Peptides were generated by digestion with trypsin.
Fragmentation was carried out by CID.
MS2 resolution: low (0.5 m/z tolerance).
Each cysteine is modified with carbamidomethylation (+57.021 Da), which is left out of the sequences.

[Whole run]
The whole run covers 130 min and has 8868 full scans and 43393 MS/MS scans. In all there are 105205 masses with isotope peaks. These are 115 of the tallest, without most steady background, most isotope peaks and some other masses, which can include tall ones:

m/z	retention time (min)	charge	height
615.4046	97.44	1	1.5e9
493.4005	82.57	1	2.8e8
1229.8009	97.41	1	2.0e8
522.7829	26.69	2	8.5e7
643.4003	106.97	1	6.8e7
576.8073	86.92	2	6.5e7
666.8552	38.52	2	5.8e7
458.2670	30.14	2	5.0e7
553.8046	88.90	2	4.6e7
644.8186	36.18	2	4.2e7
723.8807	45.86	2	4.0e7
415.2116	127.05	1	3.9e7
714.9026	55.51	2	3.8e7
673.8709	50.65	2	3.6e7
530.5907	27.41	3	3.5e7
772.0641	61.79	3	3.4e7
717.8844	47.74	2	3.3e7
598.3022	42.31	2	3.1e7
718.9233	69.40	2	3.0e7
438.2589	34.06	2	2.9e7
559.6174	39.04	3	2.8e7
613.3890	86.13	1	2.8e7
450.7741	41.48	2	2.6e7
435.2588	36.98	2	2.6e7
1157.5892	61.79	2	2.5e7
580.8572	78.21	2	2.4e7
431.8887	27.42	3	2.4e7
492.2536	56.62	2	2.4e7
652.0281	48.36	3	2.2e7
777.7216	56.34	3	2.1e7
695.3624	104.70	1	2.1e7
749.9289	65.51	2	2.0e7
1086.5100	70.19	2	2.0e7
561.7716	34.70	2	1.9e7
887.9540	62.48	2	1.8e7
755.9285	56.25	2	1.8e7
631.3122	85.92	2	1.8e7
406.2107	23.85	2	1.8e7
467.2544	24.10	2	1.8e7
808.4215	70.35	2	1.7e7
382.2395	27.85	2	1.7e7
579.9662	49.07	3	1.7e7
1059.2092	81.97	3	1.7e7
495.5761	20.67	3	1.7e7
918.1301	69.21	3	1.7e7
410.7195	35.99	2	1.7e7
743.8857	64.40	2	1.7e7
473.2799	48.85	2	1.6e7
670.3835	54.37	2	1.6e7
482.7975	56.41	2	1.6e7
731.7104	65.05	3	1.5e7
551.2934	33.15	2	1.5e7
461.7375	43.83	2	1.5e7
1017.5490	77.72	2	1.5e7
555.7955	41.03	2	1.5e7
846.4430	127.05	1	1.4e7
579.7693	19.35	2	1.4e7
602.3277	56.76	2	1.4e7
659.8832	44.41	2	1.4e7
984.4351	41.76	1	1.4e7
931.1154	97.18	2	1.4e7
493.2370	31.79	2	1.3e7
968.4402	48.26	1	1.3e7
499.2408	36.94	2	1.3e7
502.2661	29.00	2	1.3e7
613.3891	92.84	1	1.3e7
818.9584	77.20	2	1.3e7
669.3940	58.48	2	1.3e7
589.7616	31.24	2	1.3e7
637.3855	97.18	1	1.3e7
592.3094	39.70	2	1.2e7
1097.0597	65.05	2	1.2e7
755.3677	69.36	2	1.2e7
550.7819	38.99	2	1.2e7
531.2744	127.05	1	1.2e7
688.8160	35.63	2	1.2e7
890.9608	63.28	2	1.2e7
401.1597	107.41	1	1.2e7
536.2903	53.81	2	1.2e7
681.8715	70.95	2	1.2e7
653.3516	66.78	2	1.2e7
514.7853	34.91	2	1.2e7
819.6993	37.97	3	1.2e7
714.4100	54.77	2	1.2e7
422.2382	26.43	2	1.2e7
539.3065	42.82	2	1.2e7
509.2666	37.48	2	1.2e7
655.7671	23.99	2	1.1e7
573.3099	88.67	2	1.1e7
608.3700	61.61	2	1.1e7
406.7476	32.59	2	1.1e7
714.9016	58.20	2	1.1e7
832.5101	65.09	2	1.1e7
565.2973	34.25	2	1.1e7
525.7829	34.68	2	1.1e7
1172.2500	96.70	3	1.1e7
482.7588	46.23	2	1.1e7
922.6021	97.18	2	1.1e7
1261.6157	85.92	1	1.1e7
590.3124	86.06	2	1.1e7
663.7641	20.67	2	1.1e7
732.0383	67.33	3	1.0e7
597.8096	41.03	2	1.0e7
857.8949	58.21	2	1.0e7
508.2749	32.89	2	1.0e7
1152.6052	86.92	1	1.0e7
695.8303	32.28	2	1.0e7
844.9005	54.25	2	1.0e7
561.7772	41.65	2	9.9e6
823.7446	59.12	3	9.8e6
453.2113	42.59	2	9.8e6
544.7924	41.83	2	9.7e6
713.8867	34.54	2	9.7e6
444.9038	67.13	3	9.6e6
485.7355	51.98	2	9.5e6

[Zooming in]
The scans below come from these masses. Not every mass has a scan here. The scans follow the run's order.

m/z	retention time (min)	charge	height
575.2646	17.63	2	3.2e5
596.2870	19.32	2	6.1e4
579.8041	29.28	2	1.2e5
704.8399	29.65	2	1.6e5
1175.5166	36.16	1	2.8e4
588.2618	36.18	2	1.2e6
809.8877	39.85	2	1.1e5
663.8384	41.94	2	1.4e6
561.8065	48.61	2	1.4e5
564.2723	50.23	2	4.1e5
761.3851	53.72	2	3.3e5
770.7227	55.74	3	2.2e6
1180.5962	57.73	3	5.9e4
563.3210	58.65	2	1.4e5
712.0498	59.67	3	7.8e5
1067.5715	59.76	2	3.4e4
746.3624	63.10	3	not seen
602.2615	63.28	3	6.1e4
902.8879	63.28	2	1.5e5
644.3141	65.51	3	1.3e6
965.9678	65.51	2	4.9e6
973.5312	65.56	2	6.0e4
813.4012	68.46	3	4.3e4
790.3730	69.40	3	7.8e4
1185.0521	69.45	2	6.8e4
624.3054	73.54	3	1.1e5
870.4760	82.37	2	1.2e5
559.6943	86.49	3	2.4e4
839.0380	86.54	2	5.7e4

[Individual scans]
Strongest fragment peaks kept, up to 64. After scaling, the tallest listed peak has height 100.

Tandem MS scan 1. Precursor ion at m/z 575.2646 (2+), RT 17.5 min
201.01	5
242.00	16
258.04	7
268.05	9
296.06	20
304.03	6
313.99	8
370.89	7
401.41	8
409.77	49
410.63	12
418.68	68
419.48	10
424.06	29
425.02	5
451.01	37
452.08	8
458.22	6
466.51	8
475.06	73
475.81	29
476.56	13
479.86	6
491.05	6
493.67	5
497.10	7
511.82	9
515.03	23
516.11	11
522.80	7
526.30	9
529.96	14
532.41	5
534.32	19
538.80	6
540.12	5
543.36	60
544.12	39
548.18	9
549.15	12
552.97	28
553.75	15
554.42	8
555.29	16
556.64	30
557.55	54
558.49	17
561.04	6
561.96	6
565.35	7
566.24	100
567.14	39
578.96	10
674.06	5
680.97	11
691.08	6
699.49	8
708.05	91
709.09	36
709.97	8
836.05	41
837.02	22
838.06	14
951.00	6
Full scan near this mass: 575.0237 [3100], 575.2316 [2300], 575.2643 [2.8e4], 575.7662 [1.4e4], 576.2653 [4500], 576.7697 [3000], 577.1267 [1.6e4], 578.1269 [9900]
Candidate peptides:
#1 EAIQEQM(+15.99)ER	very strong
Peak labels: 201.01 b(2)+; 296.06 b(3)-H2O+; 304.03 y(2)+; 313.99 b(3)+; 418.68 y(6)++; 424.06 b(4)-H2O+; 451.01 y(3)+; 452.08 y(3)+ 13C; 475.06 y(7)++; 552.97 b(5)-H2O+; 561.04 y(4)-H2O+; 566.24 precursor-H2O++; 578.96 y(4)+; 691.08 y(5)-NH3+; 708.05 y(5)+; 709.09 y(5)+ 13C; 836.05 y(6)+; 837.02 y(6)+ 13C

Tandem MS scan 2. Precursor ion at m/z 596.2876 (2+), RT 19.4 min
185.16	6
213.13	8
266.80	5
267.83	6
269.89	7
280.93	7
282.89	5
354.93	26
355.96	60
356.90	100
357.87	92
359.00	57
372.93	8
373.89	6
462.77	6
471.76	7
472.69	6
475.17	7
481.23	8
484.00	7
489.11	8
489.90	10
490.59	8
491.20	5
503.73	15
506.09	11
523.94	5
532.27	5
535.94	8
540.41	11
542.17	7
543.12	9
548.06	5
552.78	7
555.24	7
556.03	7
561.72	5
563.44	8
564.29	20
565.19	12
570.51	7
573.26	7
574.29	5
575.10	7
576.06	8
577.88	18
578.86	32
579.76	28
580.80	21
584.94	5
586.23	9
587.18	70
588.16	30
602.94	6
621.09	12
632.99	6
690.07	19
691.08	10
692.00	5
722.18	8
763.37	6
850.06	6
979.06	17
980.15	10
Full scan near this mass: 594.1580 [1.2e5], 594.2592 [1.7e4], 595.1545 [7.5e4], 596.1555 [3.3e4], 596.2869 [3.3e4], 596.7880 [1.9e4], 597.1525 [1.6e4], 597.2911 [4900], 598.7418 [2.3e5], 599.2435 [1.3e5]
Candidate peptides:
#1 IVEQTDM(+15.99)PSR	very strong
Peak labels: 213.13 b(2)+; 489.11 y(4)-NH3+; 506.09 y(4)+; 543.12 a(5)+; 587.18 precursor-H2O++; 621.09 y(5)+; 722.18 y(6)+; 979.06 y(8)+; 980.15 y(8)+ 13C

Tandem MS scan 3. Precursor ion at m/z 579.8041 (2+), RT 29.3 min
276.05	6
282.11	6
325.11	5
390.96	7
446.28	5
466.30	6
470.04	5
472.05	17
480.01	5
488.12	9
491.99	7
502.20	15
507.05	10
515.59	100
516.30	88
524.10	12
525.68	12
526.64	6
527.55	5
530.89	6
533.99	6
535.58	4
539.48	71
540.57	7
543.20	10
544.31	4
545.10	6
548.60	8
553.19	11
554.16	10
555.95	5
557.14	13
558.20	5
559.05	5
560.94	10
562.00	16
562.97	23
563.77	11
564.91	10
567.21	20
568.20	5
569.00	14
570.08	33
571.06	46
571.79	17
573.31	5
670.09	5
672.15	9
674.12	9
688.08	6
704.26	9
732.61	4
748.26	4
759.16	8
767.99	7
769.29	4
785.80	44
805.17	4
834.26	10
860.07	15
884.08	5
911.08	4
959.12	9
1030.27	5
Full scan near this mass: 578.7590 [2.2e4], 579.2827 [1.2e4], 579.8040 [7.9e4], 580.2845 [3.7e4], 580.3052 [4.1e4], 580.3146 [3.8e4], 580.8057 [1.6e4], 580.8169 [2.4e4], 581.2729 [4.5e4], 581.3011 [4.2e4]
Candidate peptides:
#1 GAPVTQLTEDK	strong
Peak labels: 325.11 b(4)+; 515.59 y(9)++; 571.06 precursor-H2O++; 834.26 y(7)+

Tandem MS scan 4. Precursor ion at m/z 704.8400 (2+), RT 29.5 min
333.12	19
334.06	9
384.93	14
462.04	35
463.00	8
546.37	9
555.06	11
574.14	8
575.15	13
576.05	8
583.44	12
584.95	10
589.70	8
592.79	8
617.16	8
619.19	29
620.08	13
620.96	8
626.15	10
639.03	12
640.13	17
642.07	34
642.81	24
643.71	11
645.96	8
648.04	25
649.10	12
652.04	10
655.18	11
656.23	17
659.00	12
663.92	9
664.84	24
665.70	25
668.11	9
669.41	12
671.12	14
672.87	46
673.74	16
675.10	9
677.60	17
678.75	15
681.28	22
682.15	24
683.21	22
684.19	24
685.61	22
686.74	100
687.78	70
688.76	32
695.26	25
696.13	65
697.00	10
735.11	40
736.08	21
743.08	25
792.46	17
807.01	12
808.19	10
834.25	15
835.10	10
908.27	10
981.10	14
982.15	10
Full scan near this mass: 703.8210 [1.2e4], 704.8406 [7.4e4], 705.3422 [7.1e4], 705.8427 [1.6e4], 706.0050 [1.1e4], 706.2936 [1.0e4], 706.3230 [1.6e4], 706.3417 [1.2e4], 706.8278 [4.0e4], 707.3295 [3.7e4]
Candidate peptides:
#1 LGEQM(+15.99)VSSVEGTR	moderate
Peak labels: 333.12 y(3)+; 462.04 y(4)+; 463.00 y(4)+ 13C; 575.15 b(5)+; 648.04 y(6)+ or y(12)++; 656.23 b(6)-H2O+; 696.13 precursor-H2O++; 735.11 y(7)+; 736.08 y(7)+ 13C; 743.08 b(7)-H2O+; 834.25 y(8)+; 835.10 y(8)+ 13C; 981.10 y(9)+; 982.15 y(9)+ 13C

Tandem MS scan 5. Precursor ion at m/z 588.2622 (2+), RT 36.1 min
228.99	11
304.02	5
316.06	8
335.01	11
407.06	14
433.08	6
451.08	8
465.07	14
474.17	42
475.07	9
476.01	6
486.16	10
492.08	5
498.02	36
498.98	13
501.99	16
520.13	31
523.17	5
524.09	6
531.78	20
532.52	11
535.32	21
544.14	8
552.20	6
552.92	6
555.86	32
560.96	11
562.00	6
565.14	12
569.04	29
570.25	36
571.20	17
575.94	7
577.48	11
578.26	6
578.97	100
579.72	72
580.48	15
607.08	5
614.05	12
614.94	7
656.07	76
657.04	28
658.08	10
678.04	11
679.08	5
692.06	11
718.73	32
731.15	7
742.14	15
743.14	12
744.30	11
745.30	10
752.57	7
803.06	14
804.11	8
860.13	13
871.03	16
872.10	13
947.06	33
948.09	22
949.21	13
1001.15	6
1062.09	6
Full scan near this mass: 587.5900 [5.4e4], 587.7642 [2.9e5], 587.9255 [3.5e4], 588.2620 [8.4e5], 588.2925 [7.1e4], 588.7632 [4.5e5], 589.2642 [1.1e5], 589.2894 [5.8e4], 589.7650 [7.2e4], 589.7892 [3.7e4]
Candidate peptides:
#1 IDSGFSAYCR	very strong
Peak labels: 228.99 b(2)+; 316.06 b(3)+; 335.01 y(2)+; 474.17 y(8)++; 492.08 a(5)+; 498.02 y(3)+; 498.98 y(3)+ 13C; 501.99 b(5)-H2O+; 520.13 b(5)+; 531.78 y(9)++; 569.04 y(4)+; 578.97 precursor-H2O++; 607.08 b(6)+; 656.07 y(5)+; 657.04 y(5)+ 13C; 678.04 b(7)+; 679.08 b(7)+ 13C; 803.06 y(6)+; 804.11 y(6)+ 13C; 860.13 y(7)+; 947.06 y(8)+; 948.09 y(8)+ 13C; 1001.15 b(9)+; 1062.09 y(9)+

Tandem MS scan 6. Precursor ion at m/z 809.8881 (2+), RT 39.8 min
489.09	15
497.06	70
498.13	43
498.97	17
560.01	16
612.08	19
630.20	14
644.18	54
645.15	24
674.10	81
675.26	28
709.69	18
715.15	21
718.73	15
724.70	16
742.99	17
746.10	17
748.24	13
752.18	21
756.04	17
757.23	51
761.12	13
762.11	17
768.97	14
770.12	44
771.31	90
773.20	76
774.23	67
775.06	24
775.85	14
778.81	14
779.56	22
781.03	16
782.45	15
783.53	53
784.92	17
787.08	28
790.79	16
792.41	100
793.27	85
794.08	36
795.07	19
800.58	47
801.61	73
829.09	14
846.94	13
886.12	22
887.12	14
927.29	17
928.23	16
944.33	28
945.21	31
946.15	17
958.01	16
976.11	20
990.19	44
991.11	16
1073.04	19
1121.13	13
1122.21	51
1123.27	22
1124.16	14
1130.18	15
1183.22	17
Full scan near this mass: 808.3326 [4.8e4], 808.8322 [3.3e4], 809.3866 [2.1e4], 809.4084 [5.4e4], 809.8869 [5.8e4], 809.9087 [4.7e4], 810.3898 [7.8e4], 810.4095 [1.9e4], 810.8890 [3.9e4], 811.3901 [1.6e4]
Candidate peptides:
#1 SIDGSSDAIVNAANER	strong
Peak labels: 489.09 y(4)+; 560.01 y(5)+; 644.18 b(7)-H2O+; 645.15 b(7)-H2O+ 13C; 674.10 y(6)+; 675.26 y(6)+ 13C; 709.69 y(14)++; 715.15 b(8)-H2O+; 773.20 y(7)+; 800.58 precursor-H2O++; 886.12 y(8)+; 887.12 y(8)+ 13C; 927.29 b(10)-H2O+; 945.21 b(10)+; 946.15 b(10)+ 13C; 1130.18 b(12)+

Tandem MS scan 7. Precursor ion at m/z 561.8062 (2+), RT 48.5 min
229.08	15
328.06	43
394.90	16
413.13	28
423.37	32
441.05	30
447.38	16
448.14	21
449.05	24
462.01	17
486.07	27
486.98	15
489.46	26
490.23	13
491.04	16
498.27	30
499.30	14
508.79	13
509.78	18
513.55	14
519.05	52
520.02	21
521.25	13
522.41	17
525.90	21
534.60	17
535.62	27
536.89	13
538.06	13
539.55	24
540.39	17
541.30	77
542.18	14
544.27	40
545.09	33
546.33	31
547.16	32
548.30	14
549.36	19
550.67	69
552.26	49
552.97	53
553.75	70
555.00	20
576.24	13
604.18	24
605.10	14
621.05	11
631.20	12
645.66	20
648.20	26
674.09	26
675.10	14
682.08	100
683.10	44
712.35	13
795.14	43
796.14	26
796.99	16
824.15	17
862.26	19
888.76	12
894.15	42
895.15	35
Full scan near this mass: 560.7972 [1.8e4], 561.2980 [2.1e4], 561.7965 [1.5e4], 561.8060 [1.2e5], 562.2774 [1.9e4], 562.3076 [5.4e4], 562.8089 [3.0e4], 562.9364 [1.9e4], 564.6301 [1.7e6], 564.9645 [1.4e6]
Candidate peptides:
#1 LDVIYGSLDK	strong
Peak labels: 229.08 b(2)+; 328.06 b(3)+; 413.13 a(4)+; 441.05 b(4)+; 462.01 y(4)+; 519.05 y(5)+; 520.02 y(5)+ 13C; 552.97 precursor-H2O++; 604.18 b(5)+; 682.08 y(6)+; 683.10 y(6)+ 13C; 795.14 y(7)+; 796.14 y(7)+ 13C; 894.15 y(8)+

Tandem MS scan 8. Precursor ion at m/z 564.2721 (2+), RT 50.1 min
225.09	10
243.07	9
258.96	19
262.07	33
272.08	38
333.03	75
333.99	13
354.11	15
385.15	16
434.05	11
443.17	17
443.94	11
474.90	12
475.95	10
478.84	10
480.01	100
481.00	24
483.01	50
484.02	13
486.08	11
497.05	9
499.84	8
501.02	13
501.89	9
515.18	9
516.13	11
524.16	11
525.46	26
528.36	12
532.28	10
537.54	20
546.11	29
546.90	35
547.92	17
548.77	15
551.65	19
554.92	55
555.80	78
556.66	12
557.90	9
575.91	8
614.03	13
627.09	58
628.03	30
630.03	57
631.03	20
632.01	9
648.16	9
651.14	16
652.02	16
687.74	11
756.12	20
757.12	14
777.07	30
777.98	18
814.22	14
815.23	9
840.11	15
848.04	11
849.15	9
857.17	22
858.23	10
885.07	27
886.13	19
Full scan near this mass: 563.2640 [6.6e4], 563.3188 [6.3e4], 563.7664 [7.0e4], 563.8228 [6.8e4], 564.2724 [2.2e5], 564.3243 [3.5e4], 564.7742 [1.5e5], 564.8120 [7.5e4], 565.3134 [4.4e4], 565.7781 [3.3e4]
Candidate peptides:
#1 EIEEFFASR	very strong
Peak labels: 243.07 b(2)+; 262.07 y(2)+; 333.03 y(3)+; 443.17 y(7)++; 480.01 y(4)+; 481.00 y(4)+ 13C; 483.01 b(4)-H2O+; 484.02 b(4)-H2O+ 13C; 501.02 b(4)+; 554.92 precursor-H2O++; 627.09 y(5)+; 628.03 y(5)+ 13C; 630.03 b(5)-H2O+; 631.03 b(5)-H2O+ 13C; 648.16 b(5)+; 756.12 y(6)+; 885.07 y(7)+; 886.13 y(7)+ 13C

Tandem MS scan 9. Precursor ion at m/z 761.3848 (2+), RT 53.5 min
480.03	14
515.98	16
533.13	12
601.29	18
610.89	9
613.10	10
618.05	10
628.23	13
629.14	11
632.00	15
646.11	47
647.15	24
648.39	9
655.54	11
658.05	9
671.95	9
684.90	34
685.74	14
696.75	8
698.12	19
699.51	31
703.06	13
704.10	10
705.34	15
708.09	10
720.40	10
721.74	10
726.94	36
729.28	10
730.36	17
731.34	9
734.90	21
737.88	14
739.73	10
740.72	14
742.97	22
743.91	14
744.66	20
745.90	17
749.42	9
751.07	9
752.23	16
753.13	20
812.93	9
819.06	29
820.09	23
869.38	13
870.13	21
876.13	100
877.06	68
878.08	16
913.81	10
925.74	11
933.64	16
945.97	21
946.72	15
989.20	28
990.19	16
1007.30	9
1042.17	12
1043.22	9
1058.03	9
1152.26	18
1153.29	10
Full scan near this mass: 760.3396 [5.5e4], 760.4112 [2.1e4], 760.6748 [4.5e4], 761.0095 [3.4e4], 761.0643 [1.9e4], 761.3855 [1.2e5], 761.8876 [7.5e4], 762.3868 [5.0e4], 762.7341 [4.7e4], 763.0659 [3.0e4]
Candidate peptides:
#1 AGLQYLGPELDAM(+15.99)K	strong
Peak labels: 480.03 y(4)+; 515.98 b(5)-NH3+; 533.13 b(5)+; 646.11 b(6)+; 647.15 b(6)+ 13C; 703.06 b(7)+; 752.23 precursor-H2O++; 819.06 y(7)+; 876.13 y(8)+; 877.06 y(8)+ 13C; 989.20 y(9)+; 990.19 y(9)+ 13C; 1152.26 y(10)+; 1153.29 y(10)+ 13C

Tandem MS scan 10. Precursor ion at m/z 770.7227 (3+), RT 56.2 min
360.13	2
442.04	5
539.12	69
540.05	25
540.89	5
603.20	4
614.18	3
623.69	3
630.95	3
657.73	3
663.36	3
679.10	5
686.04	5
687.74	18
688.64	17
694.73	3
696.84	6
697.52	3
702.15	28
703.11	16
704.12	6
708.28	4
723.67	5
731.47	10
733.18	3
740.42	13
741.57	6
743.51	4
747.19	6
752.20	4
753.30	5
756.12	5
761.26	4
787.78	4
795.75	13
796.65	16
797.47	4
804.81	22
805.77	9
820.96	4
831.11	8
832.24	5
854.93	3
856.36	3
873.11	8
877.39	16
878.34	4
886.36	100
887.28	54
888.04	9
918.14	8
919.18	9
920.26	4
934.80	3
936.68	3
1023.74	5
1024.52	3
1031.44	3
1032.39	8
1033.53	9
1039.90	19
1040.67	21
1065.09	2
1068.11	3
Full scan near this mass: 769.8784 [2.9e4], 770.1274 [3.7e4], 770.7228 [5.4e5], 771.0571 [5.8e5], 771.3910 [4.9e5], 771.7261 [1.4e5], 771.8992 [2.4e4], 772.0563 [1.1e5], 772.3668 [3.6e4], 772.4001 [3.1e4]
Candidate peptides:
#1 M(+15.99)VPTKPM(+15.99)VVETFSEYPPLGR	very strong
Peak labels: 442.04 y(4)+; 539.12 y(5)+; 540.05 y(5)+ 13C; 687.74 b(12)-H2O++; 702.15 y(6)+; 703.11 y(6)+ 13C; 740.42 b(13)++; 747.19 y(13)++; 795.75 b(14)-H2O++; 804.81 b(14)++; 831.11 y(7)+; 832.24 y(7)+ 13C; 877.39 b(15)-H2O++; 886.36 b(15)++; 918.14 y(8)+; 934.80 b(16)++; 1032.39 y(18)++; 1039.90 b(18)++

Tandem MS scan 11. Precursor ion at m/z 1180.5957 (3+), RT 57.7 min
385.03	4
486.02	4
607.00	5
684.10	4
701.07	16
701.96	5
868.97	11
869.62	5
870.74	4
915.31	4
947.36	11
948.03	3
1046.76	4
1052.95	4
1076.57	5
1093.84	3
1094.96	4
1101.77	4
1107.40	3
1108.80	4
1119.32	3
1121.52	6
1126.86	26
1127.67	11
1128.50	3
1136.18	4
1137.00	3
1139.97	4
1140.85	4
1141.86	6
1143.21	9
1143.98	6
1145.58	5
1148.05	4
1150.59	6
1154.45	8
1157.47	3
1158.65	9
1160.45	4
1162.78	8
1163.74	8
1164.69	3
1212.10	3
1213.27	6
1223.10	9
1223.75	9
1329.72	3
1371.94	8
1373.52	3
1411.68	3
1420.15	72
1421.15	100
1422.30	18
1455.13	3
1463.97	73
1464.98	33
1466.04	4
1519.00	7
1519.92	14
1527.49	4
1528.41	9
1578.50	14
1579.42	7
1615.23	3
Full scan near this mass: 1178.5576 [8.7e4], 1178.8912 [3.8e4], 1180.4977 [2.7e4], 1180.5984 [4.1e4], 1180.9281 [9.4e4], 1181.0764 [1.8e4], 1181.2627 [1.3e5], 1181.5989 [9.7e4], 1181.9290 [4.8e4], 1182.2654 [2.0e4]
Candidate peptides:
#1 (+42.01)-AEAATQSPPSLSEEYSLPAEVKPAESKPVEVEK	strong
Peak labels: 385.03 b(4)+; 607.00 y(11)++; 701.07 y(19)+++ or b(7)+; 868.97 y(16)++; 947.36 y(26)+++; 1143.21 y(32)+++; 1213.27 b(23)++; 1223.10 y(22)++; 1371.94 y(25)++; 1420.15 y(26)++; 1421.15 b(27)++; 1463.97 y(27)++; 1578.50 y(29)++

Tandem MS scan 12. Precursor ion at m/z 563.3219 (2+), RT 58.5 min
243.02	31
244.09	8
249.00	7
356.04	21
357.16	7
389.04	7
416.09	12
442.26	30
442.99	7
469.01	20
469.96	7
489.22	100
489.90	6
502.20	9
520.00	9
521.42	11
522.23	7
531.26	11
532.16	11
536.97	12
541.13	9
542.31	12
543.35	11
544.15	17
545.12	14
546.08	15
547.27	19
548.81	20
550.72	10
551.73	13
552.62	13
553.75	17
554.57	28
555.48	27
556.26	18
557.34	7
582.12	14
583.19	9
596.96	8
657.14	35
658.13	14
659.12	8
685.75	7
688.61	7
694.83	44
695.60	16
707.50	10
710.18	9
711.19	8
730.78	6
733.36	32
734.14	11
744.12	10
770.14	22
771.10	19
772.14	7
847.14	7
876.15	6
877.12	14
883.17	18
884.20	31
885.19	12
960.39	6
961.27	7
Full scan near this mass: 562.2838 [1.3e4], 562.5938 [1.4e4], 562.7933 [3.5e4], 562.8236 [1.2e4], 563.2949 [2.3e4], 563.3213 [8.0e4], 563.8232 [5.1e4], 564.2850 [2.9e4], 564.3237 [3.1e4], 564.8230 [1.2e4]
Candidate peptides:
#1 LEIILQHLM(+15.99)	strong
Peak labels: 243.02 b(2)+; 356.04 b(3)+; 357.16 b(3)+ 13C; 416.09 y(3)+; 442.26 y(7)++; 469.01 b(4)+; 469.96 b(4)+ 13C; 544.15 y(4)+; 582.12 b(5)+; 657.14 y(5)+; 658.13 y(5)+ 13C; 710.18 b(6)+; 770.14 y(6)+; 847.14 b(7)+; 883.17 y(7)+; 960.39 b(8)+

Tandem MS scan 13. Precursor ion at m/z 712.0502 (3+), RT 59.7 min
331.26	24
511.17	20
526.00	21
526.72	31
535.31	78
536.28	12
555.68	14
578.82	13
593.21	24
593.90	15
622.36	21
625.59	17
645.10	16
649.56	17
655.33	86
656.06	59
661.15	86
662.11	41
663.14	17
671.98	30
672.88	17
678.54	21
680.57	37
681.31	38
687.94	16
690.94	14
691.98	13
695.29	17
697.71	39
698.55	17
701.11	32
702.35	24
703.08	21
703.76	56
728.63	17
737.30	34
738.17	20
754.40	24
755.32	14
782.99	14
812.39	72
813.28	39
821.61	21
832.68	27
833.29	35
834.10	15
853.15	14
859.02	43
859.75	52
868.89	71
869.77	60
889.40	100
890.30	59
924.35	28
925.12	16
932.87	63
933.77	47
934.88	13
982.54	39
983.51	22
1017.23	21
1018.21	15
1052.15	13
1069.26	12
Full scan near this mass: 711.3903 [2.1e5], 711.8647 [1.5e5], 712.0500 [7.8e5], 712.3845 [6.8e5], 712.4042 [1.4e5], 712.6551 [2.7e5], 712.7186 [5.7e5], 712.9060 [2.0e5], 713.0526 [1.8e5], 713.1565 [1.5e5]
Candidate peptides:
#1 VAVQLNDTHPTLAIPELM(+15.99)R	very strong
Peak labels: 331.26 y(5)++; 511.17 b(5)+; 578.82 y(10)++; 661.15 y(5)+; 662.11 y(5)+ 13C; 671.98 b(13)-H2O++; 681.31 b(13)++; 697.71 y(12)++; 728.63 b(14)-H2O++; 737.30 b(14)++; 812.39 y(14)++; 868.89 y(15)++; 932.87 y(16)++; 982.54 y(17)++

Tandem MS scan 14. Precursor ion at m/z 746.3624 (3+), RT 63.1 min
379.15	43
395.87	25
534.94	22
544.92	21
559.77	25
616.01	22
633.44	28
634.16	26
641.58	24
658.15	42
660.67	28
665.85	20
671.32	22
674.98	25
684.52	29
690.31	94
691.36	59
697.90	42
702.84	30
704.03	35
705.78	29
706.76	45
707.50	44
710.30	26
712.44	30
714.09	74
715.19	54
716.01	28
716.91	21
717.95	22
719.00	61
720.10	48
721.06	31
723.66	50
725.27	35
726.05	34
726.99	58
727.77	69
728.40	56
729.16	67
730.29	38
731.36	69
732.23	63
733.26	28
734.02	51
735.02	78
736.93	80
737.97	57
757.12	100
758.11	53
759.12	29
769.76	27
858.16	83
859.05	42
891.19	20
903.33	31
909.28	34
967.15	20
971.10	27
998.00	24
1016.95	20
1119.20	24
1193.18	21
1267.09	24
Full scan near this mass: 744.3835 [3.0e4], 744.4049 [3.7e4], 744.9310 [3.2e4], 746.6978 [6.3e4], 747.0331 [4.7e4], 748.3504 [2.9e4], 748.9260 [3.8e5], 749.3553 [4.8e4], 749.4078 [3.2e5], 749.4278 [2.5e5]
Candidate peptides:
#1 EQGVATADPSYFITPENIER	strong
Peak labels: 559.77 y(9)++; 634.16 b(12)++; 641.58 y(10)++; 690.31 b(13)++

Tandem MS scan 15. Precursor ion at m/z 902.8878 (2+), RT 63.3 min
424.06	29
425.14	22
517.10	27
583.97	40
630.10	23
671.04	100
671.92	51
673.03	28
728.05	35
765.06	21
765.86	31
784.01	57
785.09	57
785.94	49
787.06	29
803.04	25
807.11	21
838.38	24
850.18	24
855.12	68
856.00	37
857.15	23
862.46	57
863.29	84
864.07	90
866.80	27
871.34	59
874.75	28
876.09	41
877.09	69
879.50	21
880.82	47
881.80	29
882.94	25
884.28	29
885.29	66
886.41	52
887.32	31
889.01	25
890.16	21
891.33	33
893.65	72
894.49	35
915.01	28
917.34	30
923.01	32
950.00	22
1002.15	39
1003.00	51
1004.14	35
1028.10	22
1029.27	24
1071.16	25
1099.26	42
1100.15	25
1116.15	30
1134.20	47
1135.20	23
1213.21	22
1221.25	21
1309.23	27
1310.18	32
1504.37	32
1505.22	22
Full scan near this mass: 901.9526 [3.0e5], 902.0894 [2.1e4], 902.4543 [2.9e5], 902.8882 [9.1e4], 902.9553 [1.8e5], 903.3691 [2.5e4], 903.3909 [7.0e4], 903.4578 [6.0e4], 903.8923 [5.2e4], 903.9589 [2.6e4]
Candidate peptides:
#1 GAFGYGSYFALSM(+15.99)M(+15.99)DR	very strong
Peak labels: 583.97 y(4)+; 671.04 y(5)+; 671.92 y(5)+ 13C; 765.06 y(13)++; 784.01 y(6)+; 785.09 b(8)-H2O+; 803.04 b(8)+; 855.12 y(7)+; 856.00 y(7)+ 13C; 893.65 precursor-H2O++; 1002.15 y(8)+; 1134.20 b(11)+; 1135.20 b(11)+ 13C; 1221.25 b(12)+; 1309.23 y(11)+

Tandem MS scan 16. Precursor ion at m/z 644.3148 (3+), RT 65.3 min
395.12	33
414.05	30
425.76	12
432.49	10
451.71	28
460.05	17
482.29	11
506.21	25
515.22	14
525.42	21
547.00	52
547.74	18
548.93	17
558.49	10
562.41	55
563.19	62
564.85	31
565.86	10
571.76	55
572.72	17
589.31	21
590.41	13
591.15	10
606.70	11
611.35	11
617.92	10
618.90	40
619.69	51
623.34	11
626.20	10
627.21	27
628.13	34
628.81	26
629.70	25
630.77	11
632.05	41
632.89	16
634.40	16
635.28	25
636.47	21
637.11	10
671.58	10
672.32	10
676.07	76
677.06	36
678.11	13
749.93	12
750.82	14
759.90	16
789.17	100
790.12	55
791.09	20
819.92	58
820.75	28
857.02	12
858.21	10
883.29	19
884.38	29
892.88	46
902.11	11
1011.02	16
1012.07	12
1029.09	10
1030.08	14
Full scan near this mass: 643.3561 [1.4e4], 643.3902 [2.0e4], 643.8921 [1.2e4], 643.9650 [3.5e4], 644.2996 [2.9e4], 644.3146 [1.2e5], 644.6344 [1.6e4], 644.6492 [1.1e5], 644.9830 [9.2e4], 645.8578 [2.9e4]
Candidate peptides:
#1 EYPNSYQFIIDM(+15.99)PGLK	very strong
Peak labels: 395.12 y(7)++; 414.05 y(4)+; 451.71 y(8)++; 515.22 b(8)++; 525.42 y(9)++; 571.76 b(9)++; 589.31 y(10)++; 591.15 b(5)+; 628.13 b(10)++; 676.07 y(6)+; 677.06 y(6)+ 13C; 789.17 y(7)+; 790.12 y(7)+ 13C; 819.92 y(14)++; 892.88 b(15)++

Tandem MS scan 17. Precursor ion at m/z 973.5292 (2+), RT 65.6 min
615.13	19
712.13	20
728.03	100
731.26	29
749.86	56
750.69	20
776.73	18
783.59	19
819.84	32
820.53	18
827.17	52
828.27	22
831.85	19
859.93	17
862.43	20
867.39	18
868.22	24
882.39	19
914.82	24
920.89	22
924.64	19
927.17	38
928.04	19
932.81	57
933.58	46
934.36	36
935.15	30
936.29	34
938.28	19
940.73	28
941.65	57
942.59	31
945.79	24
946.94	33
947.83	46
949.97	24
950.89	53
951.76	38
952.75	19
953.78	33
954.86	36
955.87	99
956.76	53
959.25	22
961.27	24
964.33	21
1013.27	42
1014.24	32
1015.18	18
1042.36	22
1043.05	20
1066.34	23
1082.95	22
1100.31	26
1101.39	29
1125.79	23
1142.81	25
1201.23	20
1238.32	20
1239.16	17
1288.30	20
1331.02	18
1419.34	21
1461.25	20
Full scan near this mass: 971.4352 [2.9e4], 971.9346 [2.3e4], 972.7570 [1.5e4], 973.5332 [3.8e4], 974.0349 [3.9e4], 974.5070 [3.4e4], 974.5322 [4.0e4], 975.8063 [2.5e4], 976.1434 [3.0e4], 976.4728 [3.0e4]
Candidate peptides:
#1 VLAVAGM(+15.99)STSPETAIEILK	moderate
Peak labels: no assignments

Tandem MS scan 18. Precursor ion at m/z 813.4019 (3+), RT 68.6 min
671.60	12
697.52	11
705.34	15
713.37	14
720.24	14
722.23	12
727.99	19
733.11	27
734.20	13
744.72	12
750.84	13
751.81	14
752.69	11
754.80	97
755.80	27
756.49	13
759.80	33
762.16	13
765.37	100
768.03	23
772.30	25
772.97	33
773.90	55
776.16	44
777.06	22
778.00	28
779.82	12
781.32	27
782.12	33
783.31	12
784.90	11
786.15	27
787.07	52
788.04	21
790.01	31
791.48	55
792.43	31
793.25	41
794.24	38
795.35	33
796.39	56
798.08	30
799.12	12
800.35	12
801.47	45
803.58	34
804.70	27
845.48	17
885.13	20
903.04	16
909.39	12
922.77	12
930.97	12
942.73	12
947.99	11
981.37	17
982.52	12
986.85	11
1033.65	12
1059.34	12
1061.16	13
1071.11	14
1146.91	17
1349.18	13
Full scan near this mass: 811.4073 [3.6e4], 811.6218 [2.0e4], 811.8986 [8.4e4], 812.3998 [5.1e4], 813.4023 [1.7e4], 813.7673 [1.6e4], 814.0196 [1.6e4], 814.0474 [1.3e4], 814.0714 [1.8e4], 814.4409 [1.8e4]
Candidate peptides: no peptide assigned

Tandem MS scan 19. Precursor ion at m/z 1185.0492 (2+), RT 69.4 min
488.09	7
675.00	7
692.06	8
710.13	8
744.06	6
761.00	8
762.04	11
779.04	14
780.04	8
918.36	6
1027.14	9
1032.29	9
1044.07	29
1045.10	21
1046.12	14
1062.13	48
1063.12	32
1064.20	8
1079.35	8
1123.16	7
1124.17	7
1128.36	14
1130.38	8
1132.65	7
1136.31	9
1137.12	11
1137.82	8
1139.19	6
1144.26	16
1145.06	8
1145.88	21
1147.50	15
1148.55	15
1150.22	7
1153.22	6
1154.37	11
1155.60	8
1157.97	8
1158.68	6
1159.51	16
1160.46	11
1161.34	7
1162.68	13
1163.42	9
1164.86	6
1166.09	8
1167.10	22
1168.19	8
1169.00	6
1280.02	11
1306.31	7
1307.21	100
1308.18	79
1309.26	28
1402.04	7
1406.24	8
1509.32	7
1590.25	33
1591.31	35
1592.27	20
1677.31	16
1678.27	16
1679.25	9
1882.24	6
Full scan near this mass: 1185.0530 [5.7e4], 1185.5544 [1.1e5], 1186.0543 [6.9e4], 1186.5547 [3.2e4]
Candidate peptides:
#1 NPFEGFSPSVPSGENLTFADEK	strong
Peak labels: 488.09 b(4)+; 675.00 b(6)-NH3+; 710.13 y(6)+; 761.00 b(7)-H2O+; 762.04 b(7)-NH3+; 779.04 b(7)+; 780.04 b(7)+ 13C; 1044.07 b(10)-H2O+; 1062.13 b(10)+; 1063.12 b(10)+ 13C; 1079.35 y(20)++; 1123.16 y(10)+; 1307.21 y(12)+; 1308.18 y(12)+ 13C; 1406.24 y(13)+; 1677.31 y(16)+; 1678.27 y(16)+ 13C

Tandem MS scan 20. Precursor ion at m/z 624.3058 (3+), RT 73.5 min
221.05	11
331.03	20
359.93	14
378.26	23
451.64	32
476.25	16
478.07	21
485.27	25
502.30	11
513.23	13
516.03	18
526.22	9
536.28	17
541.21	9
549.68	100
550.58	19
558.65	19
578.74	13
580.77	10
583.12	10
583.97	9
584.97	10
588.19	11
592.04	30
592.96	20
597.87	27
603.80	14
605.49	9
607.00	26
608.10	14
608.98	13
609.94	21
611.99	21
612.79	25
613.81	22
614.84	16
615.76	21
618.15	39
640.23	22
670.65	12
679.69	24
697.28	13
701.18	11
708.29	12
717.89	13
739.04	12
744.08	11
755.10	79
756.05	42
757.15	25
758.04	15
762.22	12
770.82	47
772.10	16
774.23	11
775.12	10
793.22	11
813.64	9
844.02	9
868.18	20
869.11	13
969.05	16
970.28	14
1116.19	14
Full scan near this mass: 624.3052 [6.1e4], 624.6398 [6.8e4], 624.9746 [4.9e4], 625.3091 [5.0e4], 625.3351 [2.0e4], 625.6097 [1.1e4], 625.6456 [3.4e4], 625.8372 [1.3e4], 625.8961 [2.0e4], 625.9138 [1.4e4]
Candidate peptides:
#1 IPVNWEETFYNFPSK	very strong
Peak labels: 331.03 y(3)+; 451.64 y(7)++; 478.07 y(4)+; 485.27 b(8)++; 502.30 y(8)++; 549.68 b(9)-H2O++; 558.65 b(9)++; 592.04 y(5)+; 618.15 precursor-H2O+++; 640.23 b(10)++; 697.28 b(11)++; 755.10 y(6)+; 756.05 y(6)+ 13C; 770.82 b(12)++; 868.18 b(7)+; 869.11 b(7)+ 13C

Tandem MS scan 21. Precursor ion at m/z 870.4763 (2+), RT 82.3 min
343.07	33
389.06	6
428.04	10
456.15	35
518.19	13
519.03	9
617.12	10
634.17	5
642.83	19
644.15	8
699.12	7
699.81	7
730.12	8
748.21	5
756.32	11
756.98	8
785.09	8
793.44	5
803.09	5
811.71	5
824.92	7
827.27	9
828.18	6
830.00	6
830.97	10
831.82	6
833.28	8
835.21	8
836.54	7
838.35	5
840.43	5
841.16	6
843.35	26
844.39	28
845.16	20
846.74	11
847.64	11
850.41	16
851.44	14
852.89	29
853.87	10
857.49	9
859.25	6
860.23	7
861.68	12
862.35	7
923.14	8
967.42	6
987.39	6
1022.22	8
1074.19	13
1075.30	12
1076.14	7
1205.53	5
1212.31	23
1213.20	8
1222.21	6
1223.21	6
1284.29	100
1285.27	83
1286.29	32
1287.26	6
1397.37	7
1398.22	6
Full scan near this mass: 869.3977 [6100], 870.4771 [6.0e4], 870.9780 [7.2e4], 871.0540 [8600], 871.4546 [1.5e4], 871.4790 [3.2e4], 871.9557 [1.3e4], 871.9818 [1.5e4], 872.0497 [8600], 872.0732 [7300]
Candidate peptides:
#1 DLNLPISQELVEELK	very strong
Peak labels: 343.07 b(3)+; 389.06 y(3)+; 428.04 a(4)+; 456.15 b(4)+; 518.19 y(4)+; 617.12 y(5)+; 642.83 y(11)++; 730.12 y(6)+; 756.32 y(13)++; 859.25 y(7)+; 861.68 precursor-H2O++; 987.39 y(8)+; 1074.19 y(9)+; 1205.53 b(11)-NH3+; 1284.29 y(11)+; 1285.27 y(11)+ 13C

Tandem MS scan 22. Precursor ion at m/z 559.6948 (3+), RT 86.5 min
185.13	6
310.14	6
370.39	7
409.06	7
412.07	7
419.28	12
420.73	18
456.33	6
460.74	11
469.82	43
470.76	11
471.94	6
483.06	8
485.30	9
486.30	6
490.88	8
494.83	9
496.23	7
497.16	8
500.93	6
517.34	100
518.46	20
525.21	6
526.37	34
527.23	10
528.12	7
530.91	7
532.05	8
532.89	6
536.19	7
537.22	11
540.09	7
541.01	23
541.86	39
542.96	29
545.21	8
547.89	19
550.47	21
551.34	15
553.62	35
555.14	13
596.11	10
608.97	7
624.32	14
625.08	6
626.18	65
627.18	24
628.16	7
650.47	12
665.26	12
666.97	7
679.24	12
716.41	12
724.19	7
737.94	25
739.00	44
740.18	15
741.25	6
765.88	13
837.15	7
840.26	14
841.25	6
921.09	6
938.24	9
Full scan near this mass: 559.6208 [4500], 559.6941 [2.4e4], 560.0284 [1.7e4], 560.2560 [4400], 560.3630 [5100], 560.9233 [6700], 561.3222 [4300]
Candidate peptides:
#1 LANLALAGLTLAPLVVK	very strong
Peak labels: 185.13 b(2)+; 412.07 b(4)+; 419.28 b(9)++; 420.73 y(8)++; 460.74 b(10)-H2O++; 469.82 b(10)++; 483.06 b(5)+; 517.34 b(11)-H2O++; 526.37 b(11)++; 537.22 y(5)-H2O+; 541.01 y(11)++; 553.62 precursor-H2O+++; 555.14 y(5)+; 596.11 b(6)+; 624.32 y(13)-H2O++; 626.18 y(6)+; 627.18 y(6)+ 13C; 716.41 b(15)++; 724.19 b(8)+; 737.94 y(15)-H2O++; 765.88 b(16)++; 840.26 y(8)+; 841.25 y(8)+ 13C; 938.24 b(10)+

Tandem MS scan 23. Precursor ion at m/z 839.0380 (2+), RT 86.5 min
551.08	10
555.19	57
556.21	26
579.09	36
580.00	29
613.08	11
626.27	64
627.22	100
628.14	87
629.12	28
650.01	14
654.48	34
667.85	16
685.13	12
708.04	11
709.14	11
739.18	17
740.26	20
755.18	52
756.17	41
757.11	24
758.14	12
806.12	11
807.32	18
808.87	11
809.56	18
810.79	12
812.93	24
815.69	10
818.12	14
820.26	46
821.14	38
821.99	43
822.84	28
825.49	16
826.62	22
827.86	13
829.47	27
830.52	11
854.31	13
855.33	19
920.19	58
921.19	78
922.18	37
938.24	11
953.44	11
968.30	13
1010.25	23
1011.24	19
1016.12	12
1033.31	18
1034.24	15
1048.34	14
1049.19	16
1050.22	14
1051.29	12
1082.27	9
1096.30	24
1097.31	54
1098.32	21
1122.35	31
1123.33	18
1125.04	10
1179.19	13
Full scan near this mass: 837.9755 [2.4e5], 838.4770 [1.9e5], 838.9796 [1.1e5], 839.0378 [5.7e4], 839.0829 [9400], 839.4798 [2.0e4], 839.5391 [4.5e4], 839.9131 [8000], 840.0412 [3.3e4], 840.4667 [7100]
Same neutral mass as scan 22, at another charge and at about the same time. Shared peaks include scan 22's b(10)+, y(5)+ and y(6)+.
Candidate peptides:
#1 LANLALAGLTLAPLVVK	strong
Peak labels: 555.19 y(5)+; 556.21 y(5)+ 13C; 579.09 b(6)-NH3+; 626.27 y(6)+; 739.18 y(7)+; 938.24 b(10)+; 953.44 y(9)+; 1010.25 y(10)+; 1011.24 y(10)+ 13C; 1122.35 b(12)+; 1123.33 b(12)+ 13C

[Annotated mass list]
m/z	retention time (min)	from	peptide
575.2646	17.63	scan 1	EAIQEQM(+15.99)ER
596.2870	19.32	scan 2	IVEQTDM(+15.99)PSR
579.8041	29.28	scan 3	GAPVTQLTEDK
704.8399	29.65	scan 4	LGEQM(+15.99)VSSVEGTR (uncertain)
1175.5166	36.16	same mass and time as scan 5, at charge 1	IDSGFSAYCR
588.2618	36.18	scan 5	IDSGFSAYCR
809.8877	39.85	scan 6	SIDGSSDAIVNAANER
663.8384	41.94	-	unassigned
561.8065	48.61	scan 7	LDVIYGSLDK
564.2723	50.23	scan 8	EIEEFFASR
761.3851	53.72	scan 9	AGLQYLGPELDAM(+15.99)K
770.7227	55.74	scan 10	M(+15.99)VPTKPM(+15.99)VVETFSEYPPLGR
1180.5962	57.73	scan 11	(+42.01)-AEAATQSPPSLSEEYSLPAEVKPAESKPVEVEK
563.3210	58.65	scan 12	LEIILQHLM(+15.99)
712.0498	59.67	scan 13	VAVQLNDTHPTLAIPELM(+15.99)R
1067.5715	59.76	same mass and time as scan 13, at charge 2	VAVQLNDTHPTLAIPELM(+15.99)R
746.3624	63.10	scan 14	EQGVATADPSYFITPENIER
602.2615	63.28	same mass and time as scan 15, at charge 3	GAFGYGSYFALSM(+15.99)M(+15.99)DR
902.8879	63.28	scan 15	GAFGYGSYFALSM(+15.99)M(+15.99)DR
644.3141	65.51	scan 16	EYPNSYQFIIDM(+15.99)PGLK
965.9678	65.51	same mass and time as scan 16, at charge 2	EYPNSYQFIIDM(+15.99)PGLK
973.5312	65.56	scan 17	VLAVAGM(+15.99)STSPETAIEILK (uncertain)
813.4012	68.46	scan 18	unassigned
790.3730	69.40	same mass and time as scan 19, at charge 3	NPFEGFSPSVPSGENLTFADEK
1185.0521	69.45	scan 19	NPFEGFSPSVPSGENLTFADEK
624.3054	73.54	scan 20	IPVNWEETFYNFPSK
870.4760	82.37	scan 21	DLNLPISQELVEELK
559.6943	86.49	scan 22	LANLALAGLTLAPLVVK
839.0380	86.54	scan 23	LANLALAGLTLAPLVVK